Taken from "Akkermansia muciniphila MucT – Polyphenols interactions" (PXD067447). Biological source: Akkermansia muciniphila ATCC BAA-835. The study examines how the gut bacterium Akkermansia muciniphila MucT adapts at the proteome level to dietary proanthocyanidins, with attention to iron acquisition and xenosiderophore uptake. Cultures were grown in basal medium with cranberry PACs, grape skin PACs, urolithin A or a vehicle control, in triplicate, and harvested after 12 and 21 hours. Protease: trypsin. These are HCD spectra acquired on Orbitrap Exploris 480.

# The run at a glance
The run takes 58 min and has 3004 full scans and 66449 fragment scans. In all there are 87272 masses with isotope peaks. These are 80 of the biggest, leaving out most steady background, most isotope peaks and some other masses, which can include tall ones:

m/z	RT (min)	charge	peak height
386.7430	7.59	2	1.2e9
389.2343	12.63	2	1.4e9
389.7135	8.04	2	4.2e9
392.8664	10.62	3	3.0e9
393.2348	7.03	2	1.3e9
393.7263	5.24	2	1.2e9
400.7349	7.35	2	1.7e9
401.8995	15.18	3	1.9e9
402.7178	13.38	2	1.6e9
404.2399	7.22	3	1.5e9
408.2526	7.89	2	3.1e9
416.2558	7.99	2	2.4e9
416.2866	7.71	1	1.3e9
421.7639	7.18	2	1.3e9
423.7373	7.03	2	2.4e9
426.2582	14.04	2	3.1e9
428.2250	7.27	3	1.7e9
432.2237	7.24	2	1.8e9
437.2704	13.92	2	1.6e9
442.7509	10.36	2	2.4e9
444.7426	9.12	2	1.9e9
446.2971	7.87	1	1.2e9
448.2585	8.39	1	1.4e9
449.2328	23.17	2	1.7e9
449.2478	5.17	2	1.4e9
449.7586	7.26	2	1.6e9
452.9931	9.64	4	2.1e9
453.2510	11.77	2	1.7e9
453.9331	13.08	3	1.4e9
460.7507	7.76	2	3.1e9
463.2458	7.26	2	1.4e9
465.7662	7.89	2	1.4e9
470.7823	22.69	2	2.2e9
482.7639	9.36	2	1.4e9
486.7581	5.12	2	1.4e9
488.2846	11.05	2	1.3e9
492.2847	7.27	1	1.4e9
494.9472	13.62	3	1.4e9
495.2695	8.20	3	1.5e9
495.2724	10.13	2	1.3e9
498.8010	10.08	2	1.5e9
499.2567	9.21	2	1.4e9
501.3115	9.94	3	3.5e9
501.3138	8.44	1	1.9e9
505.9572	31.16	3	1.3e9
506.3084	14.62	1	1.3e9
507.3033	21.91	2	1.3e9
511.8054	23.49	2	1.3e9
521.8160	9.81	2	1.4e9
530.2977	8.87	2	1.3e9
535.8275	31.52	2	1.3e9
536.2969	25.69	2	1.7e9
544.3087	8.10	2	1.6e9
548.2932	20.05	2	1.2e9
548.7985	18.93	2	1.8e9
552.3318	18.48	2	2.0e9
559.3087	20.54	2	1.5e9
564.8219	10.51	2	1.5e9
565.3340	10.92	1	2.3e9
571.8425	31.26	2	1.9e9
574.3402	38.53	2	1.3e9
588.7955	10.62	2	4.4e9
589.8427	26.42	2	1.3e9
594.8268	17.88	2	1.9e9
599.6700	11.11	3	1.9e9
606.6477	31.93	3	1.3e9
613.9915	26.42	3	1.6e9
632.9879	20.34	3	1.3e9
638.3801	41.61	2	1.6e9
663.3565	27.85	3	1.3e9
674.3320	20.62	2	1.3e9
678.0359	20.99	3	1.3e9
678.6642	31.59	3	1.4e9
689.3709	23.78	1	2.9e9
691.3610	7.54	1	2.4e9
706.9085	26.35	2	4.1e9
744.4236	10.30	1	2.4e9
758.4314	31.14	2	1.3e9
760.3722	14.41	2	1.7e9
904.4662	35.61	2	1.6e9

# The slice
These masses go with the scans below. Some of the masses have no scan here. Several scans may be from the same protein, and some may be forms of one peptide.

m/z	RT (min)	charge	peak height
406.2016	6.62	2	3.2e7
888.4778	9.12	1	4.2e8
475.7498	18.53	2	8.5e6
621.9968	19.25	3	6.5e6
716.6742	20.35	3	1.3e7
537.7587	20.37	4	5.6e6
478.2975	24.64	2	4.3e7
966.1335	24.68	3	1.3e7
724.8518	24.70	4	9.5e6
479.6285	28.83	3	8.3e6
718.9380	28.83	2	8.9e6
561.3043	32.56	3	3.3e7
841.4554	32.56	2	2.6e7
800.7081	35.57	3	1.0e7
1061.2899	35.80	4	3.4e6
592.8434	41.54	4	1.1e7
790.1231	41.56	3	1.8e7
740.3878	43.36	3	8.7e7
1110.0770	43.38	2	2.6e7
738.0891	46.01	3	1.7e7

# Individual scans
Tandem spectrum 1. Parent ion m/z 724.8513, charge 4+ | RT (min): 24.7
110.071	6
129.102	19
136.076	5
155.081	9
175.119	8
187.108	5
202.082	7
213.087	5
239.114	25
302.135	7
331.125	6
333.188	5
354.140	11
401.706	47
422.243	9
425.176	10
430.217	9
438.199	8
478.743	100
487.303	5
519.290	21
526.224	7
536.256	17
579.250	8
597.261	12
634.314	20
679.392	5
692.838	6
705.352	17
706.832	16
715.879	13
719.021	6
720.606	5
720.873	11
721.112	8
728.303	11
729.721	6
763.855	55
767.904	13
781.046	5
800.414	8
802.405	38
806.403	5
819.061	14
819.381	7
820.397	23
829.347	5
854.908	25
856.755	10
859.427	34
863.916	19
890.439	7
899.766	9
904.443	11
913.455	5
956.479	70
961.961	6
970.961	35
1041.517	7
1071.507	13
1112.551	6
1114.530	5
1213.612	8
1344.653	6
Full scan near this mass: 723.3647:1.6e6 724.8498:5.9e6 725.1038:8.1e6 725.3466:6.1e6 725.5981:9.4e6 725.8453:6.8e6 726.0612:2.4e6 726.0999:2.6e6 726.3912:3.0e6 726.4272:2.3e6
Peptide: THDATAMTAAERGVNISVDPGPADSVSAR (99%)
Peak annotations:
mz,ion
478.743,y10++
956.479,y10+
763.855,b15++
401.706,y8++
802.405,y8+
970.961,b19++
859.427,y9+
854.908,b17-H2O++
239.114,b2+
820.397,b16++
519.290,y5+
634.314,y6+
863.916,b17++
536.256,y11++
705.352,y7+
706.832,b14++
1071.507,y11+
597.261,b6+
354.140,b3+
728.303,b7+
904.443,b18-H2O++
425.176,b4+
430.217,y9++
155.081,int(PG)
579.250,b6-H2O+
175.119,y1+
438.199,int(PGPAD)
526.224,b5+
302.135,int(SVD)
961.961,b19-H2O++
110.071,imm(H)
829.347,b8+
913.455,b18++
187.108,int(SV)
213.087,int(DP)
333.188,y3+

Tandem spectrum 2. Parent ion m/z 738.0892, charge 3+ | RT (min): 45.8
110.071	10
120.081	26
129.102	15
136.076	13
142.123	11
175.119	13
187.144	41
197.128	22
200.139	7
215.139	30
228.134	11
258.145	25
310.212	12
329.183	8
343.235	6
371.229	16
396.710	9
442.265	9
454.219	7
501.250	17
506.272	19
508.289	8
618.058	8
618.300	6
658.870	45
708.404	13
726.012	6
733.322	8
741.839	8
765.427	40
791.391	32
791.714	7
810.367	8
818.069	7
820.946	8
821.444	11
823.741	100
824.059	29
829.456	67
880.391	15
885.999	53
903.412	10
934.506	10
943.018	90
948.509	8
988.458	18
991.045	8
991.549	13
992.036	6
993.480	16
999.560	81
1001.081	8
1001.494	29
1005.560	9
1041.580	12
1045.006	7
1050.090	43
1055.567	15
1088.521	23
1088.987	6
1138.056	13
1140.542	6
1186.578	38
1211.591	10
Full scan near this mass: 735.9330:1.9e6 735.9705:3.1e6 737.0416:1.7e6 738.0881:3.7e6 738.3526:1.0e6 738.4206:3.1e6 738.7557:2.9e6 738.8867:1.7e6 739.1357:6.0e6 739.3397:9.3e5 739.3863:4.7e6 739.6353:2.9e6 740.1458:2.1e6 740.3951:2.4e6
Peptide: ITLNLQNVPLREALEYVAR (99%)
Peak annotations:
mz,ion
943.018,y16++
999.560,y17++
829.456,y14++
885.999,y15++
658.870,y11++
1050.090,y18++
187.144,a2+
765.427,y13++
215.139,b2+
197.128,b2-H2O+
991.549,y17-NH3++ isotope
175.119,y1+
136.076,imm(Y)
708.404,y12++
1041.580,y18-NH3++
310.212,b3-H2O+
228.134,int(LN)
821.444,y7+
442.265,b4+
991.045,y17-NH3++
508.289,y4+
329.183,int(TLN)
820.946,y14-NH3++
200.139,int(LN-CO)

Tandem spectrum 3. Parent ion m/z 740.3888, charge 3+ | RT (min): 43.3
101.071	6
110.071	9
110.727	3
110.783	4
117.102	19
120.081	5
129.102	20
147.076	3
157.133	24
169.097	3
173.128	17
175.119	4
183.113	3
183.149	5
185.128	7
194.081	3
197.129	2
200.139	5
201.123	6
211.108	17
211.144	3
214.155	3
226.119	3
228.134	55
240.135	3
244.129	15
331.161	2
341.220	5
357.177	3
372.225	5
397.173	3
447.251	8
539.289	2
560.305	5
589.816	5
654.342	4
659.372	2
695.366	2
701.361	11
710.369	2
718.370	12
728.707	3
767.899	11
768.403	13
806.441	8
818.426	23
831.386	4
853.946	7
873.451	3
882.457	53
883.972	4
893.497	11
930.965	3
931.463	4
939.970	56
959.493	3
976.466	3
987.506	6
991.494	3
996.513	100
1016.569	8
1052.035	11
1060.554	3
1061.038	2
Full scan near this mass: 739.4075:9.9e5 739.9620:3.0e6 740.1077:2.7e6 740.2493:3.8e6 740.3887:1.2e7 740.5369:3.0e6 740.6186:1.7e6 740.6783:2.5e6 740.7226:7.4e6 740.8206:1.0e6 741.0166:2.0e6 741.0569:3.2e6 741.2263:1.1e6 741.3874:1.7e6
Peptide: VQLDGATVQEAVDYLRSQAR (99%)
Peak annotations:
mz,ion
996.513,y18++
939.970,y17++
228.134,b2+
882.457,y16++
818.426,y14++
173.128,int(TV-CO)
211.108,b2-NH3+
768.403,y13++ isotope
718.370,y12++
767.899,y13++
1052.035,y19-NH3++
893.497,y7+
447.251,y7++
853.946,y15++
987.506,b18++
201.123,int(TV)
101.071,imm(Q)
200.139,a2+
589.816,y10++
341.220,b3+
654.342,y11++
931.463,y17-NH3++
175.119,y1+
991.494,y8-NH3+
357.177,int(QLD)
930.965,y17-H2O++
873.451,y16-H2O++
183.113,int(TV-H2O)

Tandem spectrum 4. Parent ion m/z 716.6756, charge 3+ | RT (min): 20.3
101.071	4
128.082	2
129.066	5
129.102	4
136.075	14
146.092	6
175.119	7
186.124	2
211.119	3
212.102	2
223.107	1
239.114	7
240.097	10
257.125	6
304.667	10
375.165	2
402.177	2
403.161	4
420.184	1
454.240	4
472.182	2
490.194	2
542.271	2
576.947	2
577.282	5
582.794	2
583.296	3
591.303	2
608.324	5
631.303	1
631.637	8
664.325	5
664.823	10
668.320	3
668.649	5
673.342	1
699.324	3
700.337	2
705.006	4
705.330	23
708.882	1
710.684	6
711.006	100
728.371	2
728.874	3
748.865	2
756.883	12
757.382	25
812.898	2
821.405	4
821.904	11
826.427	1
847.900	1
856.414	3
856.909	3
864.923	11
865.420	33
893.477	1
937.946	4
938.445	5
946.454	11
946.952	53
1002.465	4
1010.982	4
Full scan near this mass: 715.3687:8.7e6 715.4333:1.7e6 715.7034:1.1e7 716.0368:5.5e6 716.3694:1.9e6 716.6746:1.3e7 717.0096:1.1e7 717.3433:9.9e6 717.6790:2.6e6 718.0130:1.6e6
Peptide: QQYSEGKYQEALDNYRR (99%)
Peak annotations:
mz,ion
711.006,precursor-NH3+++
136.075,imm(Y)
756.883,y12++
864.923,y14++
946.454,y15++
240.097,b2-NH3+
304.667,y4++
175.119,y1+
239.114,b2-H2O+
257.125,b2+
938.445,y15-NH3++ isotope
608.324,y4+
664.325,y10++
454.240,y7++
821.405,y13++
101.071,a1+
403.161,b3-NH3+
937.946,y15-NH3++
856.909,y14-NH3++ isotope
856.414,y14-NH3++
728.874,y11++ isotope
583.296,y9++ isotope
812.898,y13-NH3++
490.194,b4-NH3+
402.177,b3-H2O+
582.794,y9++
591.303,y4-NH3+
576.947,y14+++
186.124,int(GK)
728.371,y11++
420.184,b3+
631.303,y15+++

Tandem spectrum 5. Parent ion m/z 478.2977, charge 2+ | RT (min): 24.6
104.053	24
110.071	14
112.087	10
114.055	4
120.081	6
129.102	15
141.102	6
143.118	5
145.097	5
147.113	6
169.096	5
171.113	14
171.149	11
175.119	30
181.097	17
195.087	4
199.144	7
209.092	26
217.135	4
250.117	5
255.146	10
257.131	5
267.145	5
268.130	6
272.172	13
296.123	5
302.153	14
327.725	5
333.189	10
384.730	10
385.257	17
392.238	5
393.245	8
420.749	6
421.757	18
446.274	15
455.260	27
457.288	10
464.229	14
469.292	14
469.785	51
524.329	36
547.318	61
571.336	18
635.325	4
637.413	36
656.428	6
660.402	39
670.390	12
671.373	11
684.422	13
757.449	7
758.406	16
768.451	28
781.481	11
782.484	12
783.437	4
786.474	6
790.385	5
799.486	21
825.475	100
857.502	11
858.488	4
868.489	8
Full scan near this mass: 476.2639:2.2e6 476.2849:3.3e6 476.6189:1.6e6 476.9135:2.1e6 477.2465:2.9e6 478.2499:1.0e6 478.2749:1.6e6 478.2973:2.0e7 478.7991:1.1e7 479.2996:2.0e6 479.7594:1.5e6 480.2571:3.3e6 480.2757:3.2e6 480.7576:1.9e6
Peptide: LGMIRLPR (99%)
Peak annotations:
mz,ion
825.475,y7-NH3+
469.785,precursor-NH3++
637.413,y5-NH3+
524.329,y4-NH3+
175.119,y1+
768.451,y6-NH3+
104.053,imm(M)
571.336,b5+
421.757,y7++
385.257,y3+
302.153,b3+
469.292,precursor-H2O++
171.113,b2+
272.172,y2+
684.422,b6+
781.481,b7+
384.730,y6-NH3++
255.146,y2-NH3+
112.087,imm(R-NH3)
393.245,y6++
656.428,a6+
143.118,a2+
327.725,y5++

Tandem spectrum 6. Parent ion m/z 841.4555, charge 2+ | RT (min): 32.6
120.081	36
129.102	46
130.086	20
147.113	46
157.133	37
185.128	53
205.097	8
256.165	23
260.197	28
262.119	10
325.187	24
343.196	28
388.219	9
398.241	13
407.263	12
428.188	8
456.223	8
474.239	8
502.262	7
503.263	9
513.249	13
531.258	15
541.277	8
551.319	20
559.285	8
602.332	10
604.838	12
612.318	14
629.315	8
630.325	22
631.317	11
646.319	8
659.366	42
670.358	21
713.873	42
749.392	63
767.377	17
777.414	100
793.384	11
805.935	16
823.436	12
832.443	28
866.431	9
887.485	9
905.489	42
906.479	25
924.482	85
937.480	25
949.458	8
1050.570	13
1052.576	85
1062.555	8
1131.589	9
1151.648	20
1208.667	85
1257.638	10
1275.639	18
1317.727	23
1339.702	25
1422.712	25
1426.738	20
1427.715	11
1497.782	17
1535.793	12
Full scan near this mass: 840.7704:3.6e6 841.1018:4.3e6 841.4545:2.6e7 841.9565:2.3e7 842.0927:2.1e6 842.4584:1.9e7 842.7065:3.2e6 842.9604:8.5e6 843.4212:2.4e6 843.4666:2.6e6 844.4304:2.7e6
Peptide: ALASMGVKFPEGSFIK (99%)
Peak annotations:
mz,ion
777.414,y7+
924.482,y8+
1052.576,y9+
1208.667,y11+
749.392,y14++
185.128,b2+
147.113,y1+
129.102,y1-H2O+
713.873,y13++
905.489,b9+
157.133,a2+
120.081,imm(F)
260.197,y2+
343.196,b4+
832.443,precursor-H2O++
906.479,y8-H2O+
1339.702,y12+
1422.712,b14+
325.187,b4-H2O+
256.165,b3+
630.325,b7+
670.358,y12++
1426.738,y13+
1151.648,y10+
551.319,y5+
130.086,y1-NH3+
1275.639,b13+
1497.782,y14+
805.935,y15++
531.258,b6+
612.318,b7-H2O+
513.249,b6-H2O+
1535.793,b15+
604.838,y11++
407.263,y3+
602.332,a7+
1257.638,b13-H2O+
887.485,b9-H2O+
503.263,a6+
1131.589,b11+
456.223,b5-H2O+
629.315,b13-H2O++
474.239,b5+
502.262,int(KFPE)

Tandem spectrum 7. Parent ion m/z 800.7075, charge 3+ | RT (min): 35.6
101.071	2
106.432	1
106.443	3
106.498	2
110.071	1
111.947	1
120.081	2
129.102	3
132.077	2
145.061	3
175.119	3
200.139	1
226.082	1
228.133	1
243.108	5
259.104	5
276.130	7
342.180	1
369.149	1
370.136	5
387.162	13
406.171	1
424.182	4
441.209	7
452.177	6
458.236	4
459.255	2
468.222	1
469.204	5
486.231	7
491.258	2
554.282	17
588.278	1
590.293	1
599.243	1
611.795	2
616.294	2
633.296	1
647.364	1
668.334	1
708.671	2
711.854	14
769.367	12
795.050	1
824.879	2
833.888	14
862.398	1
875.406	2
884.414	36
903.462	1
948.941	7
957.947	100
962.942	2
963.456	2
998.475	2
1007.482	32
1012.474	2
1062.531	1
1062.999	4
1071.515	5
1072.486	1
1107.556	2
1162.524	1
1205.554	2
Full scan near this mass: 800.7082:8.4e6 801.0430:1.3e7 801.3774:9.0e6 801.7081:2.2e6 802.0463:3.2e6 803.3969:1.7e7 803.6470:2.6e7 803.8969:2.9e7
Peptide: SGNQVFTEDSIDSMIERGTSAR (99%)
Peak annotations:
mz,ion
957.947,y17++
884.414,y16++
1007.482,y18++
554.282,y10++
711.854,y13++
833.888,y15++
387.162,b4+
769.367,y14++
486.231,b5+
948.941,y17-H2O++
469.204,b5-NH3+
259.104,b3+
1071.515,y19++
370.136,b4-NH3+
243.108,int(NQ)
1062.999,y19-NH3++
458.236,a5+
175.119,y1+
145.061,b2+
998.475,y18-H2O++
120.081,imm(F)
611.795,y11++
1107.556,y10+
1205.554,y11-NH3+
875.406,y16-H2O++
824.879,y15-H2O++
101.071,imm(Q)
491.258,y5+
668.334,y12++
468.222,b5-H2O+
369.149,b4-H2O+
647.364,y6+
633.296,b6+
200.139,int(QV-CO)
228.133,int(QV)

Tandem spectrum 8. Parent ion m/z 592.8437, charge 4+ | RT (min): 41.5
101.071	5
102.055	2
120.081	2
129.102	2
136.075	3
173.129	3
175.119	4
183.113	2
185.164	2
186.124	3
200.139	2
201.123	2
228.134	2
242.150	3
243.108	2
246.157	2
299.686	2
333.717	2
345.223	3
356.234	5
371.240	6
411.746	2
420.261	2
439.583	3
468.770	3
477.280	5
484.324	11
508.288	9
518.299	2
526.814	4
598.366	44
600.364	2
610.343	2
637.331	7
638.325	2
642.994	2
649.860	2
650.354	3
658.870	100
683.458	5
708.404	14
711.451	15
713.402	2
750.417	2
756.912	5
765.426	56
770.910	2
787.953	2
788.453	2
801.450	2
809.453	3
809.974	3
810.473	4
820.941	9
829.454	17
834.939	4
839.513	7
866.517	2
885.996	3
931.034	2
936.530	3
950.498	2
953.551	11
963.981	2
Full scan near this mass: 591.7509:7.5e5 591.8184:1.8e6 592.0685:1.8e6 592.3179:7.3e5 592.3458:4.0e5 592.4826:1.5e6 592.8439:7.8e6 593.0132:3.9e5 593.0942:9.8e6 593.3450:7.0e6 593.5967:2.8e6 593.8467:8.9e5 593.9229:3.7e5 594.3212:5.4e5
Compared with scan 2, the neutral mass is about 156.10 Da heavier. Shared peaks include that scan's y1+, y4+, y11++, y12++, y13++, y14++ and y15++. Moved by the same mass: scan 2's b2+ to 371.240 (b3+ here), b4+ to 598.366 (b5+ here).
Peptide: RITLNLQNVPLREALEYVAR (99%)
Peak annotations:
mz,ion
658.870,y11++
765.426,y13++
598.366,b5+
829.454,y14++
711.451,b6+
708.404,y12++
484.324,b4+
953.551,b8+
820.941,y14-NH3++
508.288,y4+
839.513,b7+
637.331,y5+
371.240,b3+
683.458,a6+
477.280,b8++
101.071,imm(Q)
756.912,y13-NH3++
175.119,y1+
810.473,b14++ isotope
526.814,b9++
650.354,y11-NH3++
809.974,b14++
345.223,y3+
885.996,y15++
468.770,b8-NH3++
186.124,b3++
136.075,imm(Y)
439.583,y11+++
936.530,b8-NH3+
242.150,int(LQ)
299.686,b5++
610.343,y10++
649.860,y11-H2O++
243.108,int(QN)
931.034,b16++
750.417,y6+
411.746,b7-NH3++
246.157,y2+
200.139,int(LN-CO)
866.517,b15++
420.261,b7++
102.055,imm(E)
950.498,y8+
228.134,int(LN)
518.299,b9-NH3++

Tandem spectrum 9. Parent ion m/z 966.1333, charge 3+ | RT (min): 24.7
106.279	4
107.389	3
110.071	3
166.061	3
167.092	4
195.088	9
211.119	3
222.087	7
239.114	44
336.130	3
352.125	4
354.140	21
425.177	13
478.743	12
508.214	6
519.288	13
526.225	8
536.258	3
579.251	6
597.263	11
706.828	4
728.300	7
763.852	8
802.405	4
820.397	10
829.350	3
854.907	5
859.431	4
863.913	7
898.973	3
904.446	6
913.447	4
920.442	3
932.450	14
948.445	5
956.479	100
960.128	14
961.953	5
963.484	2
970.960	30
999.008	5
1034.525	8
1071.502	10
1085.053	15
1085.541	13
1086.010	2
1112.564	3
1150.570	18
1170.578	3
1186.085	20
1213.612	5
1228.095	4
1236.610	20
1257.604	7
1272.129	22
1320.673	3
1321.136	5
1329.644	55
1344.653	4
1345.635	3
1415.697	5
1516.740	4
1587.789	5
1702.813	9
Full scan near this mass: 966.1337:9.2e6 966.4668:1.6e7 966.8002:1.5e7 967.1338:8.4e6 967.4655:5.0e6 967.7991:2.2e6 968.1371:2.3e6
The same neutral mass as scan 1, in a different charge state and at about the same time. Recurring here: scan 1's b19++, y5+, y8+, y9+, y10+, y10++, y11+ and y11++.
Peptide: THDATAMTAAERGVNISVDPGPADSVSAR (99%)
Peak annotations:
mz,ion
956.479,y10+
1329.644,y27++
239.114,b2+
970.960,b19++
1272.129,y26++
354.140,b3+
1236.610,y25++
1186.085,y24++
1150.570,y23++
1085.053,y22++
932.450,y28+++
960.128,precursor-H2O+++
519.288,y5+
425.177,b4+
478.743,y10++
597.263,b6+
1071.502,y11+
820.397,b16++
763.852,b15++
1034.525,y21++
526.225,b5+
728.300,b7+
863.913,b17++
1257.604,y13+
579.251,b6-H2O+
508.214,b5-H2O+
904.446,b18-H2O++
999.008,y20++
961.953,b19-H2O++
1321.136,y27-NH3++
854.907,b17-H2O++
859.431,y9+
1228.095,y25-NH3++
802.405,y8+
706.828,b14++
913.447,b18++
829.350,b8+
211.119,a2+
1170.578,y12+
110.071,imm(H)
336.130,b3-H2O+
898.973,y18++
536.258,y11++
963.484,y19++

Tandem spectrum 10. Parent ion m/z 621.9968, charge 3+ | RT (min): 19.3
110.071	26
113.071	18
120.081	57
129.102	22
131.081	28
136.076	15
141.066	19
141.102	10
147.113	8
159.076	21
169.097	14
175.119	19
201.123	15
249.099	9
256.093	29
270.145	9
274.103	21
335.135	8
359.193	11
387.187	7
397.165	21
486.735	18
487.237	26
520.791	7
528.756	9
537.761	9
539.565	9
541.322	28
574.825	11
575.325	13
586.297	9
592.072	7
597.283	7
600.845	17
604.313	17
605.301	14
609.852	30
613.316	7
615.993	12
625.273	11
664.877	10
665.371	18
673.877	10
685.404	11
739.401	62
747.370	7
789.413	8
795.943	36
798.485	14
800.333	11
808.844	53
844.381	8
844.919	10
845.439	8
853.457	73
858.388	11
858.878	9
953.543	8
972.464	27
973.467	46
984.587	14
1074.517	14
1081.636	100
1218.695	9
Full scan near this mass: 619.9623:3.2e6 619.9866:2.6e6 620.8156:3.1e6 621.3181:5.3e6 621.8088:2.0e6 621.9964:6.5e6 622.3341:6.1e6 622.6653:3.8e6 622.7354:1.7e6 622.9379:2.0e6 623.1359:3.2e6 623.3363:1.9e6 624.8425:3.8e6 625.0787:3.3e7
Peptide: GTDIMQHPSVIVRPGEK (99%)
Peak annotations:
mz,ion
1081.636,y10+
853.457,y15++
739.401,y13++
795.943,y14++
609.852,y11++
256.093,b3-H2O+
541.322,y10++
131.081,a2+
110.071,imm(H)
129.102,y1-H2O+
274.103,b3+
397.165,int(MQH)
159.076,b2+
141.066,b2-H2O+
665.371,y12-NH3++
600.845,y11-H2O++
984.587,y9+
798.485,y7+
615.993,precursor-H2O+++
359.193,a4+
685.404,y6+
664.877,y12-H2O++
673.877,y12++
1218.695,y11+
147.113,y1+
387.187,b4+

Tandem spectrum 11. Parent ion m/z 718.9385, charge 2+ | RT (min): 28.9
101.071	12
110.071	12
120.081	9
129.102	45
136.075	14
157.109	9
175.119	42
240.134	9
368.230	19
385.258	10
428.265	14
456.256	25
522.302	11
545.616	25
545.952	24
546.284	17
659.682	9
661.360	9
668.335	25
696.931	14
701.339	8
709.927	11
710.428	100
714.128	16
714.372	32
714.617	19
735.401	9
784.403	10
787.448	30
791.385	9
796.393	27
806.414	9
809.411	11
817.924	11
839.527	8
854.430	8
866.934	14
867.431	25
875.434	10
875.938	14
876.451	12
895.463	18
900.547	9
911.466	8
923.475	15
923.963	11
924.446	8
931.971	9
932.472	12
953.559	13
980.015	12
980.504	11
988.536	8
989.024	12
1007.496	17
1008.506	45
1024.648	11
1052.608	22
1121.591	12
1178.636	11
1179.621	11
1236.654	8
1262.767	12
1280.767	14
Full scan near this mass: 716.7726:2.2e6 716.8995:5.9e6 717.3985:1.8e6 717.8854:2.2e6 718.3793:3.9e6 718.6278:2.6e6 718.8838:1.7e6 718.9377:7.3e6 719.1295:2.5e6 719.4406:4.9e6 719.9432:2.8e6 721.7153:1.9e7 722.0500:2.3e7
Peptide: RITLNLQNVPLR (90%)
Peak annotations:
mz,ion
710.428,precursor-NH3++
175.119,y1+
1052.608,b9+
368.230,y3-NH3+
1280.767,y11+
953.559,b8+
101.071,imm(Q)
1262.767,b11+
709.927,precursor-H2O++
385.258,y3+
157.109,y1-H2O+

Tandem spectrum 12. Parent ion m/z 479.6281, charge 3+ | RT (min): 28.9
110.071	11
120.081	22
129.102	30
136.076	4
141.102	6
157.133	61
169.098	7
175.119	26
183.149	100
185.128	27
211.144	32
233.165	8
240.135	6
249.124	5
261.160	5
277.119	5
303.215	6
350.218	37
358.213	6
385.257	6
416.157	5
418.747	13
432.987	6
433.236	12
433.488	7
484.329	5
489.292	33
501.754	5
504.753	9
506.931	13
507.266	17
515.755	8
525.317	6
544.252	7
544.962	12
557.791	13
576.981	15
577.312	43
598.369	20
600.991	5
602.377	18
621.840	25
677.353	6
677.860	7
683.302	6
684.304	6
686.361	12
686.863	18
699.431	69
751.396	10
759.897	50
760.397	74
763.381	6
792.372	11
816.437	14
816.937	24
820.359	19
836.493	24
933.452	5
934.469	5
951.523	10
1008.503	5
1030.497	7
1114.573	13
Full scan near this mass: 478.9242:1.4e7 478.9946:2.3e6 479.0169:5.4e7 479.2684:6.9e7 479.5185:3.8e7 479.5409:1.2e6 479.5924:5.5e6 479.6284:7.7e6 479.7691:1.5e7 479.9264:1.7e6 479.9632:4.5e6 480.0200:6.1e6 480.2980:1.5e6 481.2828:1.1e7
Relative to scan 8, the neutral mass is about 931.48 Da lighter. Shared peaks include that scan's b4+, b5+ and y1+.
Peptide: RITLNLQNVPLR (90%)
Peak annotations:
mz,ion
175.119,y1+
598.369,b5+
385.257,y3+
525.317,y9-NH3++
484.329,b4+
Probable second peptide in the scan: LAPIFEKYDHPLWKR/4 at m/z 479.02, with b2+ 185.128, y2+ 303.215, y3+ 489.292, y4+ 602.377, y5+ 699.431, y6+ 836.493, y7+ 951.523, y8+ 1114.573

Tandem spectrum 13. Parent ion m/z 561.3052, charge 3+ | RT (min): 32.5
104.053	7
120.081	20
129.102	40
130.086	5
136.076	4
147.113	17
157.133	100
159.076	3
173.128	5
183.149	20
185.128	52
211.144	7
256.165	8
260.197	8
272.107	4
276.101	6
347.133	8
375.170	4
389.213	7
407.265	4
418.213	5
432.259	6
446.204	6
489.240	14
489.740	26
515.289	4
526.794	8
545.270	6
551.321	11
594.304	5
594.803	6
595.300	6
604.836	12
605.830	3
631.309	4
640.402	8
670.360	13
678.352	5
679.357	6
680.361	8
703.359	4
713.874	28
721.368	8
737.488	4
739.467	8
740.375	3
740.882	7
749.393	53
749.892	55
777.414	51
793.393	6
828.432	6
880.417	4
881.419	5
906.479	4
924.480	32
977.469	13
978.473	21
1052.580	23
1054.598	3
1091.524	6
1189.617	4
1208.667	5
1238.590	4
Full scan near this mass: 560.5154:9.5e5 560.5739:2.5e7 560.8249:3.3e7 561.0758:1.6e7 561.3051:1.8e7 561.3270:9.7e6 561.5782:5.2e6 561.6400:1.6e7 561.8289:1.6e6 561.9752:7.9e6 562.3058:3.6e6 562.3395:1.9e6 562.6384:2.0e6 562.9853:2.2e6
The same neutral mass as scan 6, at another charge and at about the same time. Recurring here: that scan's y7+, y8+, y9+, y11+, y11++, y12++, y13++ and y14++.
Peptide: ALASMGVKFPEGSFIK (99%)
Peak annotations:
mz,ion
157.133,a2+
749.892,y14++ isotope
749.393,y14++
185.128,b2+
777.414,y7+
129.102,y1-H2O+
924.480,y8+
713.874,y13++
1052.580,y9+
120.081,imm(F)
147.113,y1+
670.360,y12++
604.836,y11++
551.321,y5+
260.197,y2+
256.165,b3+
526.794,y9++
680.361,y6+
740.882,y14-NH3++
389.213,y7++
104.053,imm(M)
432.259,int(GVKF)
595.300,b12++ isotope
276.101,int(SMG)
594.803,b12++
1208.667,y11+
130.086,y1-NH3+
631.309,int(PEGSFI)
906.479,y8-H2O+
407.265,y3+
375.170,int(SMGV)
159.076,int(AS)
Probable second peptide in the scan: IGKLEVVITVPLPSDYPDRK/4 at m/z 560.57, with b6+ 640.402, b7+ 739.467, y7+ 880.417, y8+ 977.469

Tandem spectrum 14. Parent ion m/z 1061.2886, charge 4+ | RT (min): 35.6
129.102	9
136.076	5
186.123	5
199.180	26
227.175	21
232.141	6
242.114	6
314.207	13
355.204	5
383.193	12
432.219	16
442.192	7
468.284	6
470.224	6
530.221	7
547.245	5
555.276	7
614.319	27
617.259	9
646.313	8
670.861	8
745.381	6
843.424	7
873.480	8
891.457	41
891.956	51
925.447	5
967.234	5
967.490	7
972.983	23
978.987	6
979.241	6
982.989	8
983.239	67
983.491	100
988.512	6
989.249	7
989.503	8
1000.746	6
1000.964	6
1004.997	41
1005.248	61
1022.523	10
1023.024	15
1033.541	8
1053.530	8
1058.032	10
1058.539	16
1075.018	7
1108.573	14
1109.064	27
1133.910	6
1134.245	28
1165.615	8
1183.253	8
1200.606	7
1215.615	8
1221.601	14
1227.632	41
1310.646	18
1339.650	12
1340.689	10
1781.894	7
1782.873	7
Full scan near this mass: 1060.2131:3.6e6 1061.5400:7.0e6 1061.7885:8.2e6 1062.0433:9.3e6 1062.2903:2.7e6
Peptide: unassigned

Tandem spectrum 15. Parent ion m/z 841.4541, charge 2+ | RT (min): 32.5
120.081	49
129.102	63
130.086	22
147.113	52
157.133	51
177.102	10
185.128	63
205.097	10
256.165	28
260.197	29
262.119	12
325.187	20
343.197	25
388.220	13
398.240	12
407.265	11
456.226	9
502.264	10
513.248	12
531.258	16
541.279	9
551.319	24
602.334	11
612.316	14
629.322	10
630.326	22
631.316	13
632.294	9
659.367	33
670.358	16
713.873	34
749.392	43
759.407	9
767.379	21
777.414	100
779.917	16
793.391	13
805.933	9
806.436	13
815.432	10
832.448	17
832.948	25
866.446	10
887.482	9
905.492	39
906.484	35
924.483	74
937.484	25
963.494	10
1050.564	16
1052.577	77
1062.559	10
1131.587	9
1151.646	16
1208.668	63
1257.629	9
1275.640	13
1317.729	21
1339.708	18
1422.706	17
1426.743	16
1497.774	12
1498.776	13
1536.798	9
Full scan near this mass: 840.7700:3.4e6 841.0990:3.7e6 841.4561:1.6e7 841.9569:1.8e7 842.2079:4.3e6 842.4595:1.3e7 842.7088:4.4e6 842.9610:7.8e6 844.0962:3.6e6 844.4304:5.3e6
Same neutral mass as scan 13, in a different charge state and at about the same time. Shared peaks include scan 13's y5+, y7+, y8+, y9+, y11+, y12++, y13++ and y14++.
Peptide: ALASMGVKFPEGSFIK (99%)
Peak annotations:
mz,ion
777.414,y7+
1052.577,y9+
924.483,y8+
1208.668,y11+
129.102,y1-H2O+
185.128,b2+
147.113,y1+
157.133,a2+
120.081,imm(F)
749.392,y14++
905.492,b9+
713.873,y13++
260.197,y2+
256.165,b3+
343.197,b4+
832.948,precursor-H2O++ isotope
551.319,y5+
630.326,b7+
130.086,y1-NH3+
325.187,b4-H2O+
1339.708,y12+
832.448,precursor-H2O++
1422.706,b14+
1151.646,y10+
1426.743,y13+
670.358,y12++
531.258,b6+
612.316,b7-H2O+
1275.640,b13+
1498.776,y14+ isotope
806.436,y15++ isotope
1497.774,y14+
513.248,b6-H2O+
407.265,y3+
602.334,a7+
502.264,int(KFPE)
629.322,b13-H2O++
805.933,y15++
1257.629,b13-H2O+
456.226,b5-H2O+
1131.587,b11+
887.482,b9-H2O+
759.407,y7-H2O+

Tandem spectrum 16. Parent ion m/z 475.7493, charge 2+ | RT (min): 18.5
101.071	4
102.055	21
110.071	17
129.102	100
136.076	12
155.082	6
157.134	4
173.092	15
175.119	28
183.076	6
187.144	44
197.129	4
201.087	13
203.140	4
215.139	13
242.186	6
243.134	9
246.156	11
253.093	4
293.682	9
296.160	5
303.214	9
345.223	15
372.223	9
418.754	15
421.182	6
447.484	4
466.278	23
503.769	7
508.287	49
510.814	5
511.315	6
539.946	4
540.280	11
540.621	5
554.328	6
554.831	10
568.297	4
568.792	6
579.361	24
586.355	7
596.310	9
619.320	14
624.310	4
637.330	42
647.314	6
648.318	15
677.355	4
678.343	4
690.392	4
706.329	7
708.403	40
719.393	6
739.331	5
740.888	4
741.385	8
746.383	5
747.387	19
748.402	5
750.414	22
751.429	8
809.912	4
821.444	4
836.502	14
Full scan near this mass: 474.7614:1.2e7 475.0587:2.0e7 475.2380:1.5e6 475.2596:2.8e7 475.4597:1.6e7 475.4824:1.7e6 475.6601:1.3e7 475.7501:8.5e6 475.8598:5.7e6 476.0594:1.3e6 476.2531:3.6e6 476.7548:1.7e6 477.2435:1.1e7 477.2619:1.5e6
Against scan 2, this peptide measures about 1261.76 Da lighter. The peaks in common include that scan's y1+, y4+ and y7+.
Peptide: EALEYVAR (99%)
Peak annotations:
mz,ion
508.287,y4+
637.330,y5+
175.119,y1+
750.414,y6+
102.055,a1+
173.092,a2+
345.223,y3+
619.320,y5-H2O+
201.087,b2+
136.076,imm(Y)
246.156,y2+
183.076,b2-H2O+
296.160,b3-H2O+
821.444,y7+

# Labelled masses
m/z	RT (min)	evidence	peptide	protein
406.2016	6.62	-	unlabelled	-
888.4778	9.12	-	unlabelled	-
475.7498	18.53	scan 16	EALEYVAR	Type II and III secretion system protein (B2UM14)
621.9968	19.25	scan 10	GTDIMQHPSVIVRPGEK	Type II and III secretion system protein (B2UM14)
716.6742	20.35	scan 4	QQYSEGKYQEALDNYRR	Type II and III secretion system protein (B2UM14)
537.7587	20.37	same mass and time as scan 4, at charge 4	QQYSEGKYQEALDNYRR	Type II and III secretion system protein (B2UM14)
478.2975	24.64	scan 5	LGMIRLPR	Type II and III secretion system protein (B2UM14)
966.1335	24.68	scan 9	THDATAMTAAERGVNISVDPGPADSVSAR	Type II and III secretion system protein (B2UM14)
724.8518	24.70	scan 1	THDATAMTAAERGVNISVDPGPADSVSAR	Type II and III secretion system protein (B2UM14)
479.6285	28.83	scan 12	RITLNLQNVPLR	Type II and III secretion system protein (B2UM14)
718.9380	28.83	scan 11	RITLNLQNVPLR	Type II and III secretion system protein (B2UM14)
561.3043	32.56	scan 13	ALASMGVKFPEGSFIK	Type II and III secretion system protein (B2UM14)
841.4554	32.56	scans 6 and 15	ALASMGVKFPEGSFIK	Type II and III secretion system protein (B2UM14)
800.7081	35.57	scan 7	SGNQVFTEDSIDSMIERGTSAR	Type II and III secretion system protein (B2UM14)
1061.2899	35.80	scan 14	unlabelled	-
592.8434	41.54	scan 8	RITLNLQNVPLREALEYVAR	Type II and III secretion system protein (B2UM14)
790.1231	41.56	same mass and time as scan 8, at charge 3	RITLNLQNVPLREALEYVAR	Type II and III secretion system protein (B2UM14)
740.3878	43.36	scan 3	VQLDGATVQEAVDYLRSQAR	Type II and III secretion system protein (B2UM14)
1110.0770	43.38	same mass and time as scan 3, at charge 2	VQLDGATVQEAVDYLRSQAR	Type II and III secretion system protein (B2UM14)
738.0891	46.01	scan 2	ITLNLQNVPLREALEYVAR	Type II and III secretion system protein (B2UM14)

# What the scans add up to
- Scans 1, 2, 3, 4, 5, 6, 7, 8, 9, 10, 11, 12, 13, 15 and 16: 11 peptides of Type II and III secretion system protein (Amuc_1638, B2UM14). These scans cover residues 53-69, 257-313, 319-338, 410-425, 530-551 and 589-605 of its 833 residues.